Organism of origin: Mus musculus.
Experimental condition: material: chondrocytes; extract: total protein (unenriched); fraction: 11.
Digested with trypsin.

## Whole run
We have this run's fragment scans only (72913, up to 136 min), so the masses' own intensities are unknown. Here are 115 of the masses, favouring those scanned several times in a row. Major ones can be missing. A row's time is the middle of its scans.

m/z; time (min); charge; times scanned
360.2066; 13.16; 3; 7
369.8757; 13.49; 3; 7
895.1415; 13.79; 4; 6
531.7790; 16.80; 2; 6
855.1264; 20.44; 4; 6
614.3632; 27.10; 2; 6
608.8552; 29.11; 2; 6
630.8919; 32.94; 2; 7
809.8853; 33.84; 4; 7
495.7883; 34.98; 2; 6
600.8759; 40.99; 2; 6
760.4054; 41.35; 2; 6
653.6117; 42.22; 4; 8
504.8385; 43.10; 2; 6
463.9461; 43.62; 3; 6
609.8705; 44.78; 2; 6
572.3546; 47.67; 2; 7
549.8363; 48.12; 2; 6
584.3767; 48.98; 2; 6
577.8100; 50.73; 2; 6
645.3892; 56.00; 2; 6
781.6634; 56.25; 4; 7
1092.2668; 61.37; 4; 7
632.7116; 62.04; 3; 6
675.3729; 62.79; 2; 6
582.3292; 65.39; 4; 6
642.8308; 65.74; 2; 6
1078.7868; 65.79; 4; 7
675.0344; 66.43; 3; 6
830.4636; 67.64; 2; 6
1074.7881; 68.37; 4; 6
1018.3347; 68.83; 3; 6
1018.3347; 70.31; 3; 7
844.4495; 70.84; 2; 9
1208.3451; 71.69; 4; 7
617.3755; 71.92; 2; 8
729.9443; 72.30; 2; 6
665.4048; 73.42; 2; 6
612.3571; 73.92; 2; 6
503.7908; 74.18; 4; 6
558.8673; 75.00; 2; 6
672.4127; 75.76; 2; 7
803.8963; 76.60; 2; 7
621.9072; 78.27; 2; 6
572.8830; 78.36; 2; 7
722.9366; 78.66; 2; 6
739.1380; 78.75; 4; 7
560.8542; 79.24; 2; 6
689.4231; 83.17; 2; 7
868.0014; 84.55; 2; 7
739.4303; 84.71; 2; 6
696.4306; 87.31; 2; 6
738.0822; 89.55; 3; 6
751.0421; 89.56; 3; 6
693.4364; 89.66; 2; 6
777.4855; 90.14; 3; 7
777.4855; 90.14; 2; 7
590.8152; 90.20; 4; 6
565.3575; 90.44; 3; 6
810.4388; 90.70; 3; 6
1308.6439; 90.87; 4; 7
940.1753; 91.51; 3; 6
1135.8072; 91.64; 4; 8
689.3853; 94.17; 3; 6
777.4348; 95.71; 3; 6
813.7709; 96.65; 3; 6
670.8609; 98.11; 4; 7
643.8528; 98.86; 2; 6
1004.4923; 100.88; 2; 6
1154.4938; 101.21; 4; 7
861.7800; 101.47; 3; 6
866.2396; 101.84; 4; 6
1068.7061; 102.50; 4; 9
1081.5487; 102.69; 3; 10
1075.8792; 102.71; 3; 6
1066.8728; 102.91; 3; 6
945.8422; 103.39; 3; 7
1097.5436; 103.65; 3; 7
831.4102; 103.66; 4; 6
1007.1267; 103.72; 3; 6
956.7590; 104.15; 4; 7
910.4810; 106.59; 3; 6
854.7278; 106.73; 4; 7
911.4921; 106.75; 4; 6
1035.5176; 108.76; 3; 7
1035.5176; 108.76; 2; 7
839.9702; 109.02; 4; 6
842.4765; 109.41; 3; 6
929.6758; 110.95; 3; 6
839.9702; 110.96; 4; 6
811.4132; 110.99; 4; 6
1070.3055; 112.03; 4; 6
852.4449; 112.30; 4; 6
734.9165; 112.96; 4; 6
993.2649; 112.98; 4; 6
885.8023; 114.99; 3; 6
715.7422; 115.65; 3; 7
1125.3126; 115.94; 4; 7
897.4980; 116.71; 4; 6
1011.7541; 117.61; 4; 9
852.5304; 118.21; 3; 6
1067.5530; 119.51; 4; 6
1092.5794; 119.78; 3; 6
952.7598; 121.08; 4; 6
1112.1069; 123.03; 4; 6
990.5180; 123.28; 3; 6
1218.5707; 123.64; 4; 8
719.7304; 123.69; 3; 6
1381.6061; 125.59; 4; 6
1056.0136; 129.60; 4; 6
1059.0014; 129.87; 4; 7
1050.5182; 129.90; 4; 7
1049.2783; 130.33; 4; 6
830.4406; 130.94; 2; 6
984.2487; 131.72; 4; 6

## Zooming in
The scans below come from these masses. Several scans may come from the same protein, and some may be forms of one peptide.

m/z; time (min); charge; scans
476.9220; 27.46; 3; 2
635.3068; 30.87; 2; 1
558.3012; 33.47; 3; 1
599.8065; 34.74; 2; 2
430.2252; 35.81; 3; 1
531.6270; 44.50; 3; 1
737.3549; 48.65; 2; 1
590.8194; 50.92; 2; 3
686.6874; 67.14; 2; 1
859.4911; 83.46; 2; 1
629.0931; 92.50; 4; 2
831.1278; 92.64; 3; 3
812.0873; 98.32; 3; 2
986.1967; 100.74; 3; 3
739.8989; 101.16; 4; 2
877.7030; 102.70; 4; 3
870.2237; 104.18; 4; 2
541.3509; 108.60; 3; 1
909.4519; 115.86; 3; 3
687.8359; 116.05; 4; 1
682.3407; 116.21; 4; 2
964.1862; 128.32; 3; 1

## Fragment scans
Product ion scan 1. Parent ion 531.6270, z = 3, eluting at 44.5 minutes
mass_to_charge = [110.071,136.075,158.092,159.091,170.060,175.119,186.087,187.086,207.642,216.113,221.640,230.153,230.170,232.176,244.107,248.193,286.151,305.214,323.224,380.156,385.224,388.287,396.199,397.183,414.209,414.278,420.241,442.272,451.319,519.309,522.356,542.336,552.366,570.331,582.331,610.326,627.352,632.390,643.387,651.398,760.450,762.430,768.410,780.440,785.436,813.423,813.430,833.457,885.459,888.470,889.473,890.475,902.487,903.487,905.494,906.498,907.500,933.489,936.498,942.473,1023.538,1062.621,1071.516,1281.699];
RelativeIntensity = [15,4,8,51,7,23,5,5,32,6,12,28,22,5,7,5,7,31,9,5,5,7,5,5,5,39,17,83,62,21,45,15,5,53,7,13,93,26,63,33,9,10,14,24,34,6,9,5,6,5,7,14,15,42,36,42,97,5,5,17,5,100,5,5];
Sequences that fit:
1) (tmtpro)-HQGWEEAK(tmtpro) 0.99
From: High affinity cationic amino acid transporter 1 (Slc7a1, Q09143)
Peak labels:
110.071 immonium H
158.092 QG-CO internal
159.091 immonium W
186.087 QG internal
216.113 GW-CO internal
221.640 b1^2+
244.107 GW internal
305.214 intact tag
414.278 a1
442.272 b1
451.319 y1
522.356 y2
542.336 a2
570.331 b2
610.326 b3-NH3
627.352 b3
651.398 y3
762.430 y4-H2O
780.440 y4
785.436 a4
813.430 b4
942.473 b5
1023.538 y6
1071.516 b6

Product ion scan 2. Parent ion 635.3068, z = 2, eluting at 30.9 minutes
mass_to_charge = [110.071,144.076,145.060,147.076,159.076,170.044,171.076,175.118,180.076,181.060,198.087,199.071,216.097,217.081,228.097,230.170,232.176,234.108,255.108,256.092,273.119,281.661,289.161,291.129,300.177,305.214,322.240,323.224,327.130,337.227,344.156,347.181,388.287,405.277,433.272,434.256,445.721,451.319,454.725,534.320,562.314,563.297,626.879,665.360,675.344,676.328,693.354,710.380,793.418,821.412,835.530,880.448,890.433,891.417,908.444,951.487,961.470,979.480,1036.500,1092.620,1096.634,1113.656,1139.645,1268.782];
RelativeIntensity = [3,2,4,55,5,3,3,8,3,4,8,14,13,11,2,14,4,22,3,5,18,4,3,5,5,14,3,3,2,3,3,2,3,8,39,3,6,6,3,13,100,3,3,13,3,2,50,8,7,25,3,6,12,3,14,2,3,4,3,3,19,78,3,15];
Sequences that fit:
1) (tmtpro)-QEMQSAGSQ 0.99
From: Heterogeneous nuclear ribonucleoprotein A3 (Hnrnpa3, Q8BG05)
Peak labels:
145.060 GS internal
147.076 y1
159.076 SA internal
216.097 y2-H2O
217.081 y2-NH3
234.108 y2
273.119 y3-H2O
291.129 y3
305.214 intact tag
344.156 y4-H2O
405.277 a1
433.272 b1
534.320 a2
562.314 b2
665.360 a3
675.344 b3-H2O
676.328 b3-NH3
693.354 b3
793.418 a4
821.412 b4
880.448 a5
890.433 b5-H2O
891.417 b5-NH3
908.444 b5
951.487 a6
961.470 b6-H2O
979.480 b6
1036.500 b7

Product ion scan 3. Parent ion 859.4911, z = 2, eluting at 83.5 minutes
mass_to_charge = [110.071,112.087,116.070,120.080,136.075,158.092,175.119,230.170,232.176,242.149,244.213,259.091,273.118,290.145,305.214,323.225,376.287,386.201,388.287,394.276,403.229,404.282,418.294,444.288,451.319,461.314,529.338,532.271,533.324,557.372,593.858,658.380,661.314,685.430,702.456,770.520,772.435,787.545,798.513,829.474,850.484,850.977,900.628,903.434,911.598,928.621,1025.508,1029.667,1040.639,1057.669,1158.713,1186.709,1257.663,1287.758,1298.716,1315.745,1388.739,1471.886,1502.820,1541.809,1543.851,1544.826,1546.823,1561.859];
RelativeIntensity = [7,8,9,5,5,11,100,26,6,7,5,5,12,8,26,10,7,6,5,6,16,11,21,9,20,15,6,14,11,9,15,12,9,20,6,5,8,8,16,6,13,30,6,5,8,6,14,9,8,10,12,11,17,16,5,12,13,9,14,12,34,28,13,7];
Sequences that fit:
1) (tmtpro)-RIQLLEEELDR 0.99
From: Tropomyosin alpha-4 chain (Tpm4, Q6IRU2)
Peak labels:
112.087 immonium R-NH3
158.092 y1-NH3
175.119 y1
242.149 IQ internal
259.091 EE internal
273.118 y2-NH3
290.145 y2
305.214 intact tag
386.201 y3-NH3
403.229 y3
461.314 b1
529.338 b6^2+
532.271 y4
557.372 b2-NH3
593.858 b7^2+
658.380 b8^2+
661.314 y5
685.430 b3-NH3
702.456 b3
772.435 b10^2+
798.513 b4-NH3
850.484 prec-H2O^2+
850.977 prec-NH3^2+
900.628 a5
903.434 y7
911.598 b5-NH3
928.621 b5
1029.667 a6
1040.639 b6-NH3
1057.669 b6
1158.713 a7
1186.709 b7
1257.663 y10
1287.758 a8
1298.716 b8-NH3
1315.745 b8
1543.851 b10

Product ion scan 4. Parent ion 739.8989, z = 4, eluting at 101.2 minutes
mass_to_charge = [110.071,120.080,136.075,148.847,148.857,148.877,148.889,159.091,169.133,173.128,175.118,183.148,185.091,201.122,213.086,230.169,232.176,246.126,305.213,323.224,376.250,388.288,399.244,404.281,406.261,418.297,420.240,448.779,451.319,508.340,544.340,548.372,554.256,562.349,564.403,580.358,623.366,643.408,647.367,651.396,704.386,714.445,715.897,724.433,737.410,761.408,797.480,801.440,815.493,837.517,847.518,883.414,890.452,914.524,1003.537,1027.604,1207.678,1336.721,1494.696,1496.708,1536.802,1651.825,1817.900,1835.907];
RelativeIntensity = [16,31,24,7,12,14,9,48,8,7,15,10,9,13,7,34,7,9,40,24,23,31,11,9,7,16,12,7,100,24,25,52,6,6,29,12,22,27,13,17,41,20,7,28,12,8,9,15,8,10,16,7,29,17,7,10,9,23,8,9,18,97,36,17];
Sequences that fit:
1) (tmtpro)-VDQNELVSASESQTGFLPVAEK(tmtpro) 0.90
From: High affinity cationic amino acid transporter 1 (Slc7a1, Q09143)
Peak labels:
120.080 immonium F
305.213 intact tag
404.281 b1
451.319 y1
562.349 y2-H2O
580.358 y2
647.367 b3
651.396 y3
761.408 b4
847.518 y5
890.452 b5
1003.537 b6

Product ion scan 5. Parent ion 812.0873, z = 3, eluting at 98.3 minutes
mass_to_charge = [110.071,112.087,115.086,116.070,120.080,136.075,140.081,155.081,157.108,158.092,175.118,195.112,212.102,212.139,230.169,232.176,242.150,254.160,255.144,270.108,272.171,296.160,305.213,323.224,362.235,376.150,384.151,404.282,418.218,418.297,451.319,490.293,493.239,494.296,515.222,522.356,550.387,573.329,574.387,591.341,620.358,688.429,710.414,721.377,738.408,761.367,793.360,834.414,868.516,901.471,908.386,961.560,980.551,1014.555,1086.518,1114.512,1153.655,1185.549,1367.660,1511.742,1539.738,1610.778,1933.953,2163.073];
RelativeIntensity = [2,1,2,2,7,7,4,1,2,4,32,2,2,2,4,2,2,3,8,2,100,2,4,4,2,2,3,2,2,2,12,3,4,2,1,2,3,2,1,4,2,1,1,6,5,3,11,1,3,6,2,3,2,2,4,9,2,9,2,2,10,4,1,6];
Sequences that fit:
1) (tmtpro)-GQTFYIQIDFNRPYDPR 0.99
From: Coagulation factor XIII A chain (F13a1, Q8BH61)
Peak labels:
112.087 immonium R-NH3
120.080 immonium F
136.075 immonium Y
157.108 y1-H2O
158.092 y1-NH3
175.118 y1
242.150 IQ internal
254.160 y2-H2O
255.144 y2-NH3
272.171 y2
305.213 intact tag
362.235 b1
376.150 PYD internal
418.218 FNR internal
490.293 b2
573.329 b3-H2O
591.341 b3
710.414 a4
721.377 b4-NH3
738.408 b4
901.471 b5
1014.555 b6
2163.073 b15

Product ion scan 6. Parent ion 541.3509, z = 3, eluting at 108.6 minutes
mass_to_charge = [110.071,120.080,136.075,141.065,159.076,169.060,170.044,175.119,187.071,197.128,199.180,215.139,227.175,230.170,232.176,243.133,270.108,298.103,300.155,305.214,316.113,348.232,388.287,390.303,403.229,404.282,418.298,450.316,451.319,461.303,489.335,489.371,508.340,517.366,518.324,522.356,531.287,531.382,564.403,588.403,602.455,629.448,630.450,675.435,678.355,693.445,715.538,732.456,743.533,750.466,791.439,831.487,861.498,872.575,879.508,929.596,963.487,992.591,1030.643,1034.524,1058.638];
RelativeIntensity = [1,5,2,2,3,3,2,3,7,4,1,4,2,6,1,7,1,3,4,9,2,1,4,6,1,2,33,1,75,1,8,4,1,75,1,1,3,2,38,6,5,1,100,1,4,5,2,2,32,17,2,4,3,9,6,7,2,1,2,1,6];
Sequences that fit:
1) (tmtpro)-LVILEGELK(tmtpro) 0.99
From: Tropomyosin alpha-4 chain (Tpm4, Q6IRU2)
Peak labels:
159.076 EG-CO internal
169.060 EG-H2O internal
187.071 EG internal
199.180 IL-CO internal
215.139 LE-CO internal
227.175 IL internal
243.133 LE internal
298.103 EGE-H2O internal
300.155 LEG internal
305.214 intact tag
316.113 EGE internal
390.303 a1
418.298 b1
451.319 y1
489.371 a2
517.366 b2
564.403 y2
602.455 a3
630.450 b3
675.435 y3-H2O
693.445 y3
715.538 a4
732.456 y4-H2O
743.533 b4
750.466 y4
861.498 y5-H2O
872.575 b5
879.508 y5
929.596 b6
992.591 y6
1030.643 a7
1058.638 b7

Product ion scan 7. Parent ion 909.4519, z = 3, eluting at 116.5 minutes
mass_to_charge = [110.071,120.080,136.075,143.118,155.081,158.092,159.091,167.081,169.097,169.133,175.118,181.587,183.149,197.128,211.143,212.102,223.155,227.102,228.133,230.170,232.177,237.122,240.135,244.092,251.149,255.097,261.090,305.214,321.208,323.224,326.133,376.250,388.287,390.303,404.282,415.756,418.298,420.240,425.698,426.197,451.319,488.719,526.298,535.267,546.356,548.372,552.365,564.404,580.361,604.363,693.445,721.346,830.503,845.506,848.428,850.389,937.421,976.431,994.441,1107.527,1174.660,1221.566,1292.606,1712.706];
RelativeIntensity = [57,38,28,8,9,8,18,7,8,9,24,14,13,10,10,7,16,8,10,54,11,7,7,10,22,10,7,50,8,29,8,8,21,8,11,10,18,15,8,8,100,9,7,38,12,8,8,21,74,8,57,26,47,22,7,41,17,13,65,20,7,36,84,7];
Sequences that fit:
1) (tmtpro)-DDWESGLNAMEC(cam)ALHLEK(tmtpro) 0.99
From: Ferritin heavy chain (Fth1, P09528)
Peak labels:
110.071 immonium H
159.091 immonium W
223.155 LH-CO internal
228.133 LN internal
251.149 LH internal
261.090 ME internal
305.214 intact tag
415.756 y4^2+
420.240 b1
451.319 y1
535.267 b2
580.361 y2
693.445 y3
721.346 b3
830.503 y4
850.389 b4
937.421 b5
976.431 b6-H2O
994.441 b6
1107.527 b7
1174.660 y7
1221.566 b8
1292.606 b9
1712.706 b12

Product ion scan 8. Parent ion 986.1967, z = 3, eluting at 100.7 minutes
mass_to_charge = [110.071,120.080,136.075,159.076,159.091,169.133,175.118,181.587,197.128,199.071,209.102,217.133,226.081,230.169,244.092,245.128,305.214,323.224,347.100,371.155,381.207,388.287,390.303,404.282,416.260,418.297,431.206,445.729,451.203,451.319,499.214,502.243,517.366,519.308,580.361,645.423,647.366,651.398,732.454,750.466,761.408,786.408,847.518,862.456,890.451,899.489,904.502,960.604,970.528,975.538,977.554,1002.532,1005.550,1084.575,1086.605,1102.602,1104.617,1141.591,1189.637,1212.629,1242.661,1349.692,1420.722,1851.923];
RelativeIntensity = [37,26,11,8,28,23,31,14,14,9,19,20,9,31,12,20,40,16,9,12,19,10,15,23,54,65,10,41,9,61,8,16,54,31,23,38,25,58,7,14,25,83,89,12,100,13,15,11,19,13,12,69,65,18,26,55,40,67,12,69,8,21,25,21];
Same neutral mass as scan 4, in a different charge state and at about the same time. Shared peaks include scan 4's b1, b3, b4, b5, y1, y2, y3 and y5.
Sequences that fit:
1) (tmtpro)-VDQNELVSASESQTGFLPVAEK(tmtpro) 0.99
From: High affinity cationic amino acid transporter 1 (Slc7a1, Q09143)
Peak labels:
120.080 immonium F
305.214 intact tag
404.282 b1
451.319 y1
519.308 b2
580.361 y2
647.366 b3
651.398 y3
732.454 y4-H2O
750.466 y4
761.408 b4
847.518 y5
862.456 a5
890.451 b5
960.604 y6
1102.602 b7
1189.637 b8
1242.661 b9-H2O

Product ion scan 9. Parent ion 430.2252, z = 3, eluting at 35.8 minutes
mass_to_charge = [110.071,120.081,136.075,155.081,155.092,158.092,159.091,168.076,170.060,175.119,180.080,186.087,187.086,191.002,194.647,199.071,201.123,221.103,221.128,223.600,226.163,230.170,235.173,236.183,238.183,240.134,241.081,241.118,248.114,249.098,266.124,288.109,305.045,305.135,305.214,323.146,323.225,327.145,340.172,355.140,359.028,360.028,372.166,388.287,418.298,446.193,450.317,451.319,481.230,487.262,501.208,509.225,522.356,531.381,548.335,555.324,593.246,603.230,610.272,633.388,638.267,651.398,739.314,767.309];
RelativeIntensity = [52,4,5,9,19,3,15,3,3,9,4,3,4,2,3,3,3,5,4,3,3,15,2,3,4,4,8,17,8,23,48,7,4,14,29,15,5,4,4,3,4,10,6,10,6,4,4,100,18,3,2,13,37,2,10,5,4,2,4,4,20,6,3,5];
Compared with scan 1, this peptide measures about 304.21 Da lighter. The peaks in common include scan 1's y1, y2 and y3. Shifted by that mass: that scan's b2 to 266.124, b3 to 323.146, b4 to 509.225, b5 to 638.267, b6 to 767.309.
Sequences that fit:
1) HQGWEEAK(tmtpro) 0.99
From: High affinity cationic amino acid transporter 1 (Slc7a1, Q09143)
Peak labels:
110.071 immonium H
158.092 QG-CO internal
159.091 immonium W
186.087 QG internal
226.163 y1^2+
248.114 b2-H2O
249.098 b2-NH3
266.124 b2
305.135 b3-H2O
305.214 intact tag
323.146 b3
372.166 QGW internal
451.319 y1
481.230 a4
501.208 QGWE internal
509.225 b4
522.356 y2
610.272 a5
633.388 y3-H2O
638.267 b5
651.398 y3
739.314 a6
767.309 b6

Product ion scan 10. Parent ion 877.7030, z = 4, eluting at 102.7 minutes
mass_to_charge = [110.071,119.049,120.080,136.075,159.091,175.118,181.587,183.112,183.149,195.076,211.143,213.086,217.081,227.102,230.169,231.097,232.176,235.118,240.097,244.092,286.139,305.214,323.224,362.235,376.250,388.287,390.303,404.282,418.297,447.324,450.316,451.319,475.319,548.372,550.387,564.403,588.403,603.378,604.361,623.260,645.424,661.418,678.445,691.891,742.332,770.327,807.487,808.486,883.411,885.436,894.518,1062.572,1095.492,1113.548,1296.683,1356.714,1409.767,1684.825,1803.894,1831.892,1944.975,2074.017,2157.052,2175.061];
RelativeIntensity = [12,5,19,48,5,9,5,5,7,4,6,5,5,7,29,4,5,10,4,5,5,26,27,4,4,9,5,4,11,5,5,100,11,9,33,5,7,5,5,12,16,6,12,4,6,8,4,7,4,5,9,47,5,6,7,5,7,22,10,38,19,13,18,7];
Sequences that fit:
1) LATDK(tmtpro)NDPHLC(cam)DFIETYYLSEQVK(tmtpro) 0.99
From: Ferritin heavy chain (Fth1, P09528)
Peak labels:
110.071 immonium H
120.080 immonium F
136.075 immonium Y
213.086 DP internal
217.081 TD internal
231.097 ET internal
235.118 PH internal
305.214 intact tag
451.319 y1
550.387 y2
623.260 PHLC(cam)D internal
661.418 y3-NH3
678.445 y3
770.327 PHLC(cam)DF internal
807.487 y4
894.518 y5
1062.572 b7
1296.683 b9
1409.767 b10
1684.825 b12
1803.894 a13
1831.892 b13
1944.975 b14
2074.017 b15
2157.052 b16-H2O
2175.061 b16

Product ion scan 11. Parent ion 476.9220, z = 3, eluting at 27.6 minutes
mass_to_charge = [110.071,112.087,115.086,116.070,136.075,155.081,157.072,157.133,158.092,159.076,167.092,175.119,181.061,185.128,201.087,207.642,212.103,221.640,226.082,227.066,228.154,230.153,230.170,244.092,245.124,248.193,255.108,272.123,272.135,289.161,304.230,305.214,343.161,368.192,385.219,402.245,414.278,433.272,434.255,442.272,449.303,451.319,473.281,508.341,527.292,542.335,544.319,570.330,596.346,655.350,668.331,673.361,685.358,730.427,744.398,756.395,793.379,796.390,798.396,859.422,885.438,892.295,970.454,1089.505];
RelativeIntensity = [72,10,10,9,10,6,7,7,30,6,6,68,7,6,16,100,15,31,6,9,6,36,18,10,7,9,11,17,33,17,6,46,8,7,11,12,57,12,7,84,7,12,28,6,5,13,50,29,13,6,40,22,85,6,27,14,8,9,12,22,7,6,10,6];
Sequences that fit:
1) (tmtpro)-HQDAEAAINR 0.99
From: Ferritin heavy chain (Fth1, P09528)
Peak labels:
110.071 immonium H
112.087 immonium R-NH3
157.133 AI-CO internal
158.092 y1-NH3
175.119 y1
185.128 AI internal
201.087 AE internal
221.640 b1^2+
244.092 QD internal
272.123 AEA internal
272.135 y2-NH3
289.161 y2
305.214 intact tag
343.161 AEAA internal
385.219 y3-NH3
402.245 y3
414.278 a1
442.272 b1
473.281 y4
527.292 y5-NH3
542.335 a2
544.319 y5
570.330 b2
655.350 y6-H2O
668.331 b3-NH3
673.361 y6
685.358 b3
744.398 y7
756.395 b4
859.422 y8
885.438 b5
970.454 y9-NH3

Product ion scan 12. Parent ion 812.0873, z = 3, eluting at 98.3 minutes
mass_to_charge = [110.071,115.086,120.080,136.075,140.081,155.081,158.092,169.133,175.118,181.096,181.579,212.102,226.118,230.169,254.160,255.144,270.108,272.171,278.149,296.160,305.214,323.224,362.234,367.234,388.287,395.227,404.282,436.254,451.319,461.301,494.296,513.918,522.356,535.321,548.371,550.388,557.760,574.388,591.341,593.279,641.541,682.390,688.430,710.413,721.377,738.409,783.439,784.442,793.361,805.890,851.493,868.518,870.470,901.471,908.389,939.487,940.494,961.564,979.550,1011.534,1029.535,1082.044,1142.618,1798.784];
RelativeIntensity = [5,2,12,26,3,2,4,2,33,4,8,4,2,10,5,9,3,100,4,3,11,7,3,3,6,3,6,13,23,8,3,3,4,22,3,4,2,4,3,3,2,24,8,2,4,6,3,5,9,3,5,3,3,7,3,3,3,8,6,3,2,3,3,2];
The same precursor as scan 5 and at about the same time. The peaks in common include scan 5's b1, b3, b4, b5, y1 and y2.
Sequences that fit:
1) (tmtpro)-GQTFYIQIDFNRPYDPR 0.90
From: Coagulation factor XIII A chain (F13a1, Q8BH61)
Peak labels:
120.080 immonium F
136.075 immonium Y
158.092 y1-NH3
175.118 y1
254.160 y2-H2O
255.144 y2-NH3
272.171 y2
305.214 intact tag
362.234 b1
591.341 b3
710.413 a4
721.377 b4-NH3
738.409 b4
901.471 b5
1082.044 b15^2+
1142.618 b7

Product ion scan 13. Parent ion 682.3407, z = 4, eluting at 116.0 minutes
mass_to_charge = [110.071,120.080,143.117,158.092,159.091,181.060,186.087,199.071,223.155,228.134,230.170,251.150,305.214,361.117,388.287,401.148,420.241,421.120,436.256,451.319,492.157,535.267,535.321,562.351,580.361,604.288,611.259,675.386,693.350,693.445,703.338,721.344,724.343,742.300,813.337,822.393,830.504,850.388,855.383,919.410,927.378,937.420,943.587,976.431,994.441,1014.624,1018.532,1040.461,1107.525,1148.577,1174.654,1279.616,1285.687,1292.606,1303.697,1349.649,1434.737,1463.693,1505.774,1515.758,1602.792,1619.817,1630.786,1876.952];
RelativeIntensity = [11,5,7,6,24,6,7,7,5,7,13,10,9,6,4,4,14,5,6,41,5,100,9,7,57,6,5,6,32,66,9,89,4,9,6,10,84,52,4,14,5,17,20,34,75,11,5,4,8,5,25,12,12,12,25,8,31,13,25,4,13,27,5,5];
The same neutral mass as scan 7, at another charge. Shared peaks include scan 7's b6, b7, b9, y1, y2, y3, y4 and y7.
Sequences that fit:
1) (tmtpro)-DDWESGLNAMEC(cam)ALHLEK(tmtpro) 0.99
From: Ferritin heavy chain (Fth1, P09528)
Peak labels:
110.071 immonium H
158.092 NA-CO internal
159.091 immonium W
186.087 NA internal
223.155 LH-CO internal
228.134 LN internal
251.150 LH internal
305.214 intact tag
361.117 EC(cam)A internal
420.241 b1
421.120 MEC(cam) internal
451.319 y1
492.157 AMEC(cam) internal
535.267 b2
562.351 y2-H2O
580.361 y2
693.350 a3
693.445 y3
703.338 b3-H2O
721.344 b3
822.393 a4
830.504 y4
850.388 b4
919.410 b5-H2O
937.420 b5
943.587 y5
976.431 b6-H2O
994.441 b6
1014.624 y6
1107.525 b7
1174.654 y7
1285.687 y8-H2O
1292.606 b9
1303.697 y8
1434.737 y9
1505.774 y10
1602.792 y11-NH3
1619.817 y11
1876.952 y14

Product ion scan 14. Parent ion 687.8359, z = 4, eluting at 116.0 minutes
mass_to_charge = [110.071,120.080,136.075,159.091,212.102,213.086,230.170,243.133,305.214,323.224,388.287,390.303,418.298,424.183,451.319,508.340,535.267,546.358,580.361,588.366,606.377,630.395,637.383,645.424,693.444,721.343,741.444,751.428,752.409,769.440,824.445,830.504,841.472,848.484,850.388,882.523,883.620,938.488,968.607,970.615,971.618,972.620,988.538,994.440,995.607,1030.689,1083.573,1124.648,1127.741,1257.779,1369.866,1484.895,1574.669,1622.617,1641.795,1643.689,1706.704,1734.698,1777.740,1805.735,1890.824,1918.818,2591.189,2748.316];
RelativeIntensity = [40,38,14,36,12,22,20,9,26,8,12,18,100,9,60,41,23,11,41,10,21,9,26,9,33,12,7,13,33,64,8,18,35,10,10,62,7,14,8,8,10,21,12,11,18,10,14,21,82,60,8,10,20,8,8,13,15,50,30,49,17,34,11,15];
Against scan 7, the neutral mass is about 21.98 Da heavier. Recurring here: scan 7's b2, b3, b4, b6, y1, y2, y3 and y4. Shifted by that mass: scan 7's b12 to 1734.698.
Sequences that fit:
1) (tmtpro)-DDWESGLNAMEC(cam)ALHLEK(tmtpro), carrying a sodium ion in place of a proton (+21.982 Da) at an undetermined site 0.90
From: Ferritin heavy chain (Fth1, P09528)
Peak labels:
110.071 immonium H
159.091 immonium W
305.214 intact tag
451.319 y1
535.267 b2
580.361 y2
693.444 y3
721.343 b3
830.504 y4
850.388 b4
994.440 b6
1574.669 b11
1641.795 y11
1706.704 a12
1734.698 b12
1777.740 a13
1805.735 b13
1890.824 a14
1918.818 b14
2748.316 prec

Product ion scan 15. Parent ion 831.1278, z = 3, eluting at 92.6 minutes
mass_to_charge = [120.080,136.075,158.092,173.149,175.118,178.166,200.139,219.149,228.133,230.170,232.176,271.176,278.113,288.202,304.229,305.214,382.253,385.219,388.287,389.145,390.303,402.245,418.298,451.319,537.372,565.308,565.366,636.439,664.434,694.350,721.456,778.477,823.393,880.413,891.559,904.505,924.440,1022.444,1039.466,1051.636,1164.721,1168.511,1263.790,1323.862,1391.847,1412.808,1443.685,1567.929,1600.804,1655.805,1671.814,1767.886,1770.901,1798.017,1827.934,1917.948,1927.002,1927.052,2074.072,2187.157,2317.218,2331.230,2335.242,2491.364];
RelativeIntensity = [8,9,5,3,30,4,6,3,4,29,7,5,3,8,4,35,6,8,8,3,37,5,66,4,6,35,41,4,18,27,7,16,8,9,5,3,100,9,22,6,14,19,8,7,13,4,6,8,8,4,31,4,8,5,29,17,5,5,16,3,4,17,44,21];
Sequences that fit:
1) (tmtpro)-IFVGGIK(tmtpro)EDTEEYNLR 0.99
From: Heterogeneous nuclear ribonucleoprotein A3 (Hnrnpa3, Q8BG05)
Peak labels:
120.080 immonium F
136.075 immonium Y
158.092 y1-NH3
175.118 y1
200.139 NL-CO internal
228.133 NL internal
271.176 y2-NH3
278.113 YN internal
288.202 y2
305.214 intact tag
385.219 y3-NH3
390.303 a1
402.245 y3
418.298 b1
537.372 a2
565.308 y4
565.366 b2
636.439 a3
664.434 b3
694.350 y5
721.456 b4
778.477 b5
823.393 y6
891.559 b6
924.440 y7
1022.444 y8-NH3
1039.466 y8
1168.511 y9
1323.862 b7
1567.929 b9
1600.804 y10
1770.901 y12
1798.017 b11
1827.934 y13
1927.002 y14
1927.052 b12
2074.072 y15
2187.157 b14-NH3
2491.364 prec

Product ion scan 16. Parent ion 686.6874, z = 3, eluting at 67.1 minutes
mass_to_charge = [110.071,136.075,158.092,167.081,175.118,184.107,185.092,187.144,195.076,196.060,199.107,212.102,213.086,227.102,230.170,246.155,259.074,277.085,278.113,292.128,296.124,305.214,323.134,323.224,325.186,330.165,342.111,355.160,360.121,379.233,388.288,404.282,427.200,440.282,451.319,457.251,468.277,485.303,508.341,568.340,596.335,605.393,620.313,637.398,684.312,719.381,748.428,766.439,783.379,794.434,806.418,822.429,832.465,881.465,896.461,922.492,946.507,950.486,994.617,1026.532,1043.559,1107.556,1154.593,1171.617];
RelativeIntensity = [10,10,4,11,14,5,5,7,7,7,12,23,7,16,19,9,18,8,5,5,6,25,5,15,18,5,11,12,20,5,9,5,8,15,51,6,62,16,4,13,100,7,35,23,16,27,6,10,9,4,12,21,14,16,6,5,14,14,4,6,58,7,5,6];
Sequences that fit:
1) (tmtpro)-YQPEQPNLVYQM(ox)AR via the M+1 peak 0.99
From: High affinity cationic amino acid transporter 1 (Slc7a1, Q09143)
Peak labels:
136.075 immonium Y
158.092 y1-NH3
175.118 y1
246.155 y2
305.214 intact tag
325.186 PNL internal
355.160 QPE internal
440.282 a1
457.251 y4-CH4SO
468.277 b1
568.340 a2
596.335 b2
620.313 y5-CH4SO
684.312 y5
719.381 y6-CH4SO
783.379 y6
794.434 a4
822.429 b4
832.465 y7-CH4SO
896.461 y7
922.492 a5
946.507 y8-CH4SO
950.486 b5
1043.559 y9-CH4SO
1107.556 y9
1171.617 y10-CH4SO

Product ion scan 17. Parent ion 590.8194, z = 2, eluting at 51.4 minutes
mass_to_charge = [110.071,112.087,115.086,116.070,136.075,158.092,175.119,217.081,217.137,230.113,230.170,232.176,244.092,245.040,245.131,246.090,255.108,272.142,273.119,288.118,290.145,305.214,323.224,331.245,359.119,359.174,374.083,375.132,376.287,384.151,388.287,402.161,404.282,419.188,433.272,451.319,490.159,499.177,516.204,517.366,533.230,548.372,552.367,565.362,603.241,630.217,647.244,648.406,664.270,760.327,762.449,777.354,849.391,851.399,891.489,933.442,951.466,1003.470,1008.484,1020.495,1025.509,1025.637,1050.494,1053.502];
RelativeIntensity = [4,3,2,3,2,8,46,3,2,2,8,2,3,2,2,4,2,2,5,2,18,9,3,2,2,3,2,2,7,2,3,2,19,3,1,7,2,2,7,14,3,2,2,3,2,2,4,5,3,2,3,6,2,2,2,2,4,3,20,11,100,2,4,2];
Sequences that fit:
1) (tmtpro)-VIMNEDR 0.99
From: Coagulation factor XIII A chain (F13a1, Q8BH61)
Peak labels:
112.087 immonium R-NH3
158.092 y1-NH3
175.119 y1
273.119 y2-NH3
290.145 y2
305.214 intact tag
359.119 NED internal
359.174 IMN internal
375.132 MNE internal
376.287 a1
402.161 y3-NH3
404.282 b1
419.188 y3
490.159 MNED internal
516.204 y4-NH3
517.366 b2
533.230 y4
647.244 y5-NH3
648.406 b3
664.270 y5
760.327 y6-NH3
762.449 b4
777.354 y6
891.489 b5

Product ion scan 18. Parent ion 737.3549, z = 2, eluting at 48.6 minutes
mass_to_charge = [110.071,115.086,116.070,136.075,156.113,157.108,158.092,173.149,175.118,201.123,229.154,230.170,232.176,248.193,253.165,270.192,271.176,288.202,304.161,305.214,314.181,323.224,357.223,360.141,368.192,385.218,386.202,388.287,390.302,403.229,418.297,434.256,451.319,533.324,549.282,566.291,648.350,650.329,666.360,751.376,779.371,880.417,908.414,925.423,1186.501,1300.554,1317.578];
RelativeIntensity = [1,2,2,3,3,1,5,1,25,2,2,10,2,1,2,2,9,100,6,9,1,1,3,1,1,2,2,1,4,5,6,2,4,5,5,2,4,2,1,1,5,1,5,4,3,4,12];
Sequences that fit:
1) (tmtpro)-EDTEEYN(deam)LR 0.99
From: Heterogeneous nuclear ribonucleoprotein A3 (Hnrnpa3, Q8BG05)
Peak labels:
136.075 immonium Y
157.108 y1-H2O
158.092 y1-NH3
175.118 y1
270.192 y2-H2O
271.176 y2-NH3
288.202 y2
305.214 intact tag
360.141 TEE internal
385.218 y3-H2O
386.202 y3-NH3
403.229 y3
434.256 b1
549.282 b2
566.291 y4
650.329 b3
751.376 a4
779.371 b4
880.417 a5
908.414 b5
925.423 y7
1186.501 b7

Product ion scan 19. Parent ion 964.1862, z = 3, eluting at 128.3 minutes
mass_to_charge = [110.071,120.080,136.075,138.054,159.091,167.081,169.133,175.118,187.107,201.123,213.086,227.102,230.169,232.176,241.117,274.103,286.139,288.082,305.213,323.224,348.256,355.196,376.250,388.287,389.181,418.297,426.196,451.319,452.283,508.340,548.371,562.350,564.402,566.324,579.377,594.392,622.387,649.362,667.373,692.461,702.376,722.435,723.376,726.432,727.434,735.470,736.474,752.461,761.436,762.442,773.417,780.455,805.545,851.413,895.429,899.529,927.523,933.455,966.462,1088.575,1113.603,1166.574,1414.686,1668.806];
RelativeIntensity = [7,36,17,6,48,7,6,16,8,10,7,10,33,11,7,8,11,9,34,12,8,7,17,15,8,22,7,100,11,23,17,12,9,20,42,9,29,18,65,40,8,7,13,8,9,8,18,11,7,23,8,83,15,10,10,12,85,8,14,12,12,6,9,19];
Sequences that fit:
1) (tmtpro)-GGFTIFWADDGLDTGDLLLQK(tmtpro) 0.99
From: Cytosolic 10-formyltetrahydrofolate dehydrogenase (Aldh1l1, Q8R0Y6)
Peak labels:
120.080 immonium F
159.091 immonium W
274.103 DTG internal
286.139 DGL internal
288.082 DDG internal
305.213 intact tag
451.319 y1
562.350 y2-NH3
566.324 b3
579.377 y2
649.362 b4-H2O
667.373 b4
692.461 y3
752.461 a5
762.442 b5-H2O
780.455 b5
805.545 y4
899.529 a6
927.523 b6
1113.603 b7
1414.686 b10

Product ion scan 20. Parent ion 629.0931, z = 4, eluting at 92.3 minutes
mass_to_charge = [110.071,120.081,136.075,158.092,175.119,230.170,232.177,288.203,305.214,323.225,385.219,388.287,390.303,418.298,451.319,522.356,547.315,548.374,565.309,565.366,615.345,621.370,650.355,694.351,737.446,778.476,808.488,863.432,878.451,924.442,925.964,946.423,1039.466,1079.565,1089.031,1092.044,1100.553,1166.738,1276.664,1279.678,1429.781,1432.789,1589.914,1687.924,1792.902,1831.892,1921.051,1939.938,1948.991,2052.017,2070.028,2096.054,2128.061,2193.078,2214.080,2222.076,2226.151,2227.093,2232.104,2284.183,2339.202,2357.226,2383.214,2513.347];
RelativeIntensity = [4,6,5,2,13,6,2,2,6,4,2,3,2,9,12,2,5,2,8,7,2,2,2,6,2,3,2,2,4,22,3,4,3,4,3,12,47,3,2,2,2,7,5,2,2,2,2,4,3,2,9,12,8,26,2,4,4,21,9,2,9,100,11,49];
Compared with scan 15, the neutral mass is about 21.98 Da heavier. Shared peaks include scan 15's b2, b5, y1, y2, y4, y5, y7 and y8. Moved by the same mass: that scan's b9 to 1589.914, y12 to 1792.902, y14 to 1948.991, y15 to 2096.054.
Sequences that fit:
1) (tmtpro)-IFVGGIK(tmtpro)EDTEEYNLR with a sodium ion in place of a proton (+21.982 Da) (unlocalised) 0.90
From: Heterogeneous nuclear ribonucleoprotein A3 (Hnrnpa3, Q8BG05)
Peak labels:
120.081 immonium F
136.075 immonium Y
158.092 y1-NH3
175.119 y1
288.203 y2
305.214 intact tag
385.219 y3-NH3
390.303 a1
418.298 b1
565.309 y4
565.366 b2
694.351 y5
778.476 b5
924.442 y7
1039.466 y8
1589.914 b9
1792.902 y12
1948.991 y14
2096.054 y15
2226.151 b14
2513.347 prec

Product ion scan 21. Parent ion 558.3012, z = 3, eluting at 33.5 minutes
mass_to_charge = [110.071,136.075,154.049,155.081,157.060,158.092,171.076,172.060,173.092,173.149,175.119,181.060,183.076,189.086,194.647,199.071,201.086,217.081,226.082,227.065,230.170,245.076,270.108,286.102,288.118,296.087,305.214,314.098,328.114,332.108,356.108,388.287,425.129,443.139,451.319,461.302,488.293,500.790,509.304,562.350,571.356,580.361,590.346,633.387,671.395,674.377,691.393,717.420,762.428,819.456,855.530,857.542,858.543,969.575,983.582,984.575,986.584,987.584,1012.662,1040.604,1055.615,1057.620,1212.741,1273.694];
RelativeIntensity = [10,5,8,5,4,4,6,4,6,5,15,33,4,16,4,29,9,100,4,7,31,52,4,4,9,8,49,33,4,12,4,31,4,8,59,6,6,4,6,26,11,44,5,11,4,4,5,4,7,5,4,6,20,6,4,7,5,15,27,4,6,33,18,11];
Sequences that fit:
1) DESEAEK(tmtpro)EK(tmtpro) 0.99
From: Protein RCC2 (Rcc2, Q8BK67)
Peak labels:
173.092 EA-CO internal
183.076 EA-H2O internal
201.086 EA internal
217.081 a2
227.065 b2-H2O
245.076 b2
270.108 SEA-H2O internal
288.118 SEA internal
305.214 intact tag
314.098 b3-H2O
332.108 b3
443.139 b4-H2O
451.319 y1
562.350 y2-H2O
571.356 y4^2+
580.361 y2
633.387 AEK(tmtpro) internal
671.395 y6^2+
691.393 EK(tmtpro)E internal
762.428 EAEK(tmtpro) internal
1012.662 y3
1212.741 y5

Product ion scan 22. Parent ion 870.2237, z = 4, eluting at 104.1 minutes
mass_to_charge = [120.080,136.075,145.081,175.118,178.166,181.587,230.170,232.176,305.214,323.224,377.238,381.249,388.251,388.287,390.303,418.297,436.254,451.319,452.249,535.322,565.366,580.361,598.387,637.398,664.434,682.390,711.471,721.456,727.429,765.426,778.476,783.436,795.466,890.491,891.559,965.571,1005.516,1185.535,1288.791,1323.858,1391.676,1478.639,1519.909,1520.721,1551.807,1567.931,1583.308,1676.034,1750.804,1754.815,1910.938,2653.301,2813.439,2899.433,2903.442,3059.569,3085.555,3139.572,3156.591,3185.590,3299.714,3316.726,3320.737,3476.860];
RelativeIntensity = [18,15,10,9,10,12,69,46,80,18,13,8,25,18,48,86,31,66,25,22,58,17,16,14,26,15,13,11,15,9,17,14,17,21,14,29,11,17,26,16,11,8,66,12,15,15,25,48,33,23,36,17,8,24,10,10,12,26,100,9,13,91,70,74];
Against scan 15, this peptide measures about 986.50 Da heavier. Shared peaks include that scan's b1, b2, b3, b4, b5, b6, b7 and b9. Shifted by that mass: that scan's y4 to 1551.807 (y9 here), y7 to 1910.938 (y12 here).
Sequences that fit:
1) (tmtpro)-IFVGGIK(tmtpro)EDTEEYNLRDYFEK(tmtpro) 0.99
From: Heterogeneous nuclear ribonucleoprotein A3 (Hnrnpa3, Q8BG05)
Peak labels:
120.080 immonium F
136.075 immonium Y
305.214 intact tag
390.303 a1
418.297 b1
451.319 y1
565.366 b2
580.361 y2
664.434 b3
721.456 b4
727.429 y3
778.476 b5
890.491 y4
891.559 b6
1005.516 y5
1323.858 b7
1551.807 y9
1567.931 b9
1910.938 y12

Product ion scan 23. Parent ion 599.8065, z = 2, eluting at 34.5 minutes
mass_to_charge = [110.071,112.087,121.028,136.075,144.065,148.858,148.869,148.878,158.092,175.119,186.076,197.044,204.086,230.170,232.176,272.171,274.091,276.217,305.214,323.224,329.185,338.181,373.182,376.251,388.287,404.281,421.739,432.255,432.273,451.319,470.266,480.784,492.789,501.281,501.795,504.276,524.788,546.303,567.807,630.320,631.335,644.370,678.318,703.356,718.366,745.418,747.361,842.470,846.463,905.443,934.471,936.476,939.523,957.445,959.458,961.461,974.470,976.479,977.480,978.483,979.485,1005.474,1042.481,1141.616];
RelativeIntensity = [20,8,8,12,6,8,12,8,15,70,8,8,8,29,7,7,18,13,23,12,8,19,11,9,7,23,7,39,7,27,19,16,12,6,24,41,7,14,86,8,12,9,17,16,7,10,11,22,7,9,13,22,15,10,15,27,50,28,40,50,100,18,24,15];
Sequences that fit:
1) (tmtpro)-AEM(ox)DLSGR 0.90
From: Coagulation factor XIII A chain (F13a1, Q8BH61)
Peak labels:
112.087 immonium R-NH3
158.092 y1-NH3
175.119 y1
305.214 intact tag
376.251 b1
432.255 y4
567.807 prec-CH4SO^2+
630.320 y6-CH4SO
703.356 b4-CH4SO

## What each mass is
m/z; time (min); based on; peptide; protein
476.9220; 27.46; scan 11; (tmtpro)-HQDAEAAINR; Fth1
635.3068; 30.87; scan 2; (tmtpro)-QEMQSAGSQ; Hnrnpa3
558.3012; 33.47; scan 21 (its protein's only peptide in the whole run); DESEAEK(tmtpro)EK(tmtpro); Rcc2 (rests on one peptide)
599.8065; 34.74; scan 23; (tmtpro)-AEM(ox)DLSGR; F13a1
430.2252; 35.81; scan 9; HQGWEEAK(tmtpro); Slc7a1
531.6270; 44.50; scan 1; (tmtpro)-HQGWEEAK(tmtpro); Slc7a1
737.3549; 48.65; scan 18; (tmtpro)-EDTEEYN(deam)LR; Hnrnpa3
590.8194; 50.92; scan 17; (tmtpro)-VIMNEDR; F13a1
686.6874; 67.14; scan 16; (tmtpro)-YQPEQPNLVYQM(ox)AR via the M+1 peak; Slc7a1
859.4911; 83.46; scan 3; (tmtpro)-RIQLLEEELDR; Tpm4
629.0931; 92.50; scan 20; (tmtpro)-IFVGGIK(tmtpro)EDTEEYNLR and a sodium ion in place of a proton (+21.982 Da), position not fixed by the fragments; Hnrnpa3
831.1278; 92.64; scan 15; (tmtpro)-IFVGGIK(tmtpro)EDTEEYNLR; Hnrnpa3
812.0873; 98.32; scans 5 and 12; (tmtpro)-GQTFYIQIDFNRPYDPR; F13a1
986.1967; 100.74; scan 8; (tmtpro)-VDQNELVSASESQTGFLPVAEK(tmtpro); Slc7a1
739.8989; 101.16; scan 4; (tmtpro)-VDQNELVSASESQTGFLPVAEK(tmtpro); Slc7a1
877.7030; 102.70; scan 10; LATDK(tmtpro)NDPHLC(cam)DFIETYYLSEQVK(tmtpro); Fth1
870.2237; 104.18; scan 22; (tmtpro)-IFVGGIK(tmtpro)EDTEEYNLRDYFEK(tmtpro); Hnrnpa3
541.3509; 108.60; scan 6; (tmtpro)-LVILEGELK(tmtpro); Tpm4
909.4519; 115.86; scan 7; (tmtpro)-DDWESGLNAMEC(cam)ALHLEK(tmtpro); Fth1
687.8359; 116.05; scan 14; (tmtpro)-DDWESGLNAMEC(cam)ALHLEK(tmtpro) + a sodium ion in place of a proton (+21.982 Da) (site open); Fth1
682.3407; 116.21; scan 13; (tmtpro)-DDWESGLNAMEC(cam)ALHLEK(tmtpro); Fth1
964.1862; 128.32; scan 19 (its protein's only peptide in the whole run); (tmtpro)-GGFTIFWADDGLDTGDLLLQK(tmtpro); Aldh1l1 (rests on one peptide)

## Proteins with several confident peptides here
- Scans 1, 4, 8, 9 and 16: 3 peptides of High affinity cationic amino acid transporter 1 (Slc7a1, Q09143). These scans cover residues 322-329, 425-438 and 446-467 of its 622 residues.
- Scans 2, 15, 18, 20 and 22: 4 peptides of Heterogeneous nuclear ribonucleoprotein A3 (Hnrnpa3, Q8BG05). These scans cover residues 128-148 and 205-213 of its 379 residues.
- Scans 3 and 6: 2 peptides of Tropomyosin alpha-4 chain (Tpm4, Q6IRU2). These scans cover residues 55-65 and 133-141 of its 248 residues.
- Scans 5, 12, 17 and 23: 3 peptides of Coagulation factor XIII A chain (F13a1, Q8BH61). These scans cover residues 80-96, 135-141 and 246-253 of its 732 residues.
- Scans 7, 10, 11, 13 and 14: 3 peptides of Ferritin heavy chain (Fth1, P09528). These scans cover residues 14-23, 92-109 and 121-144 of its 182 residues.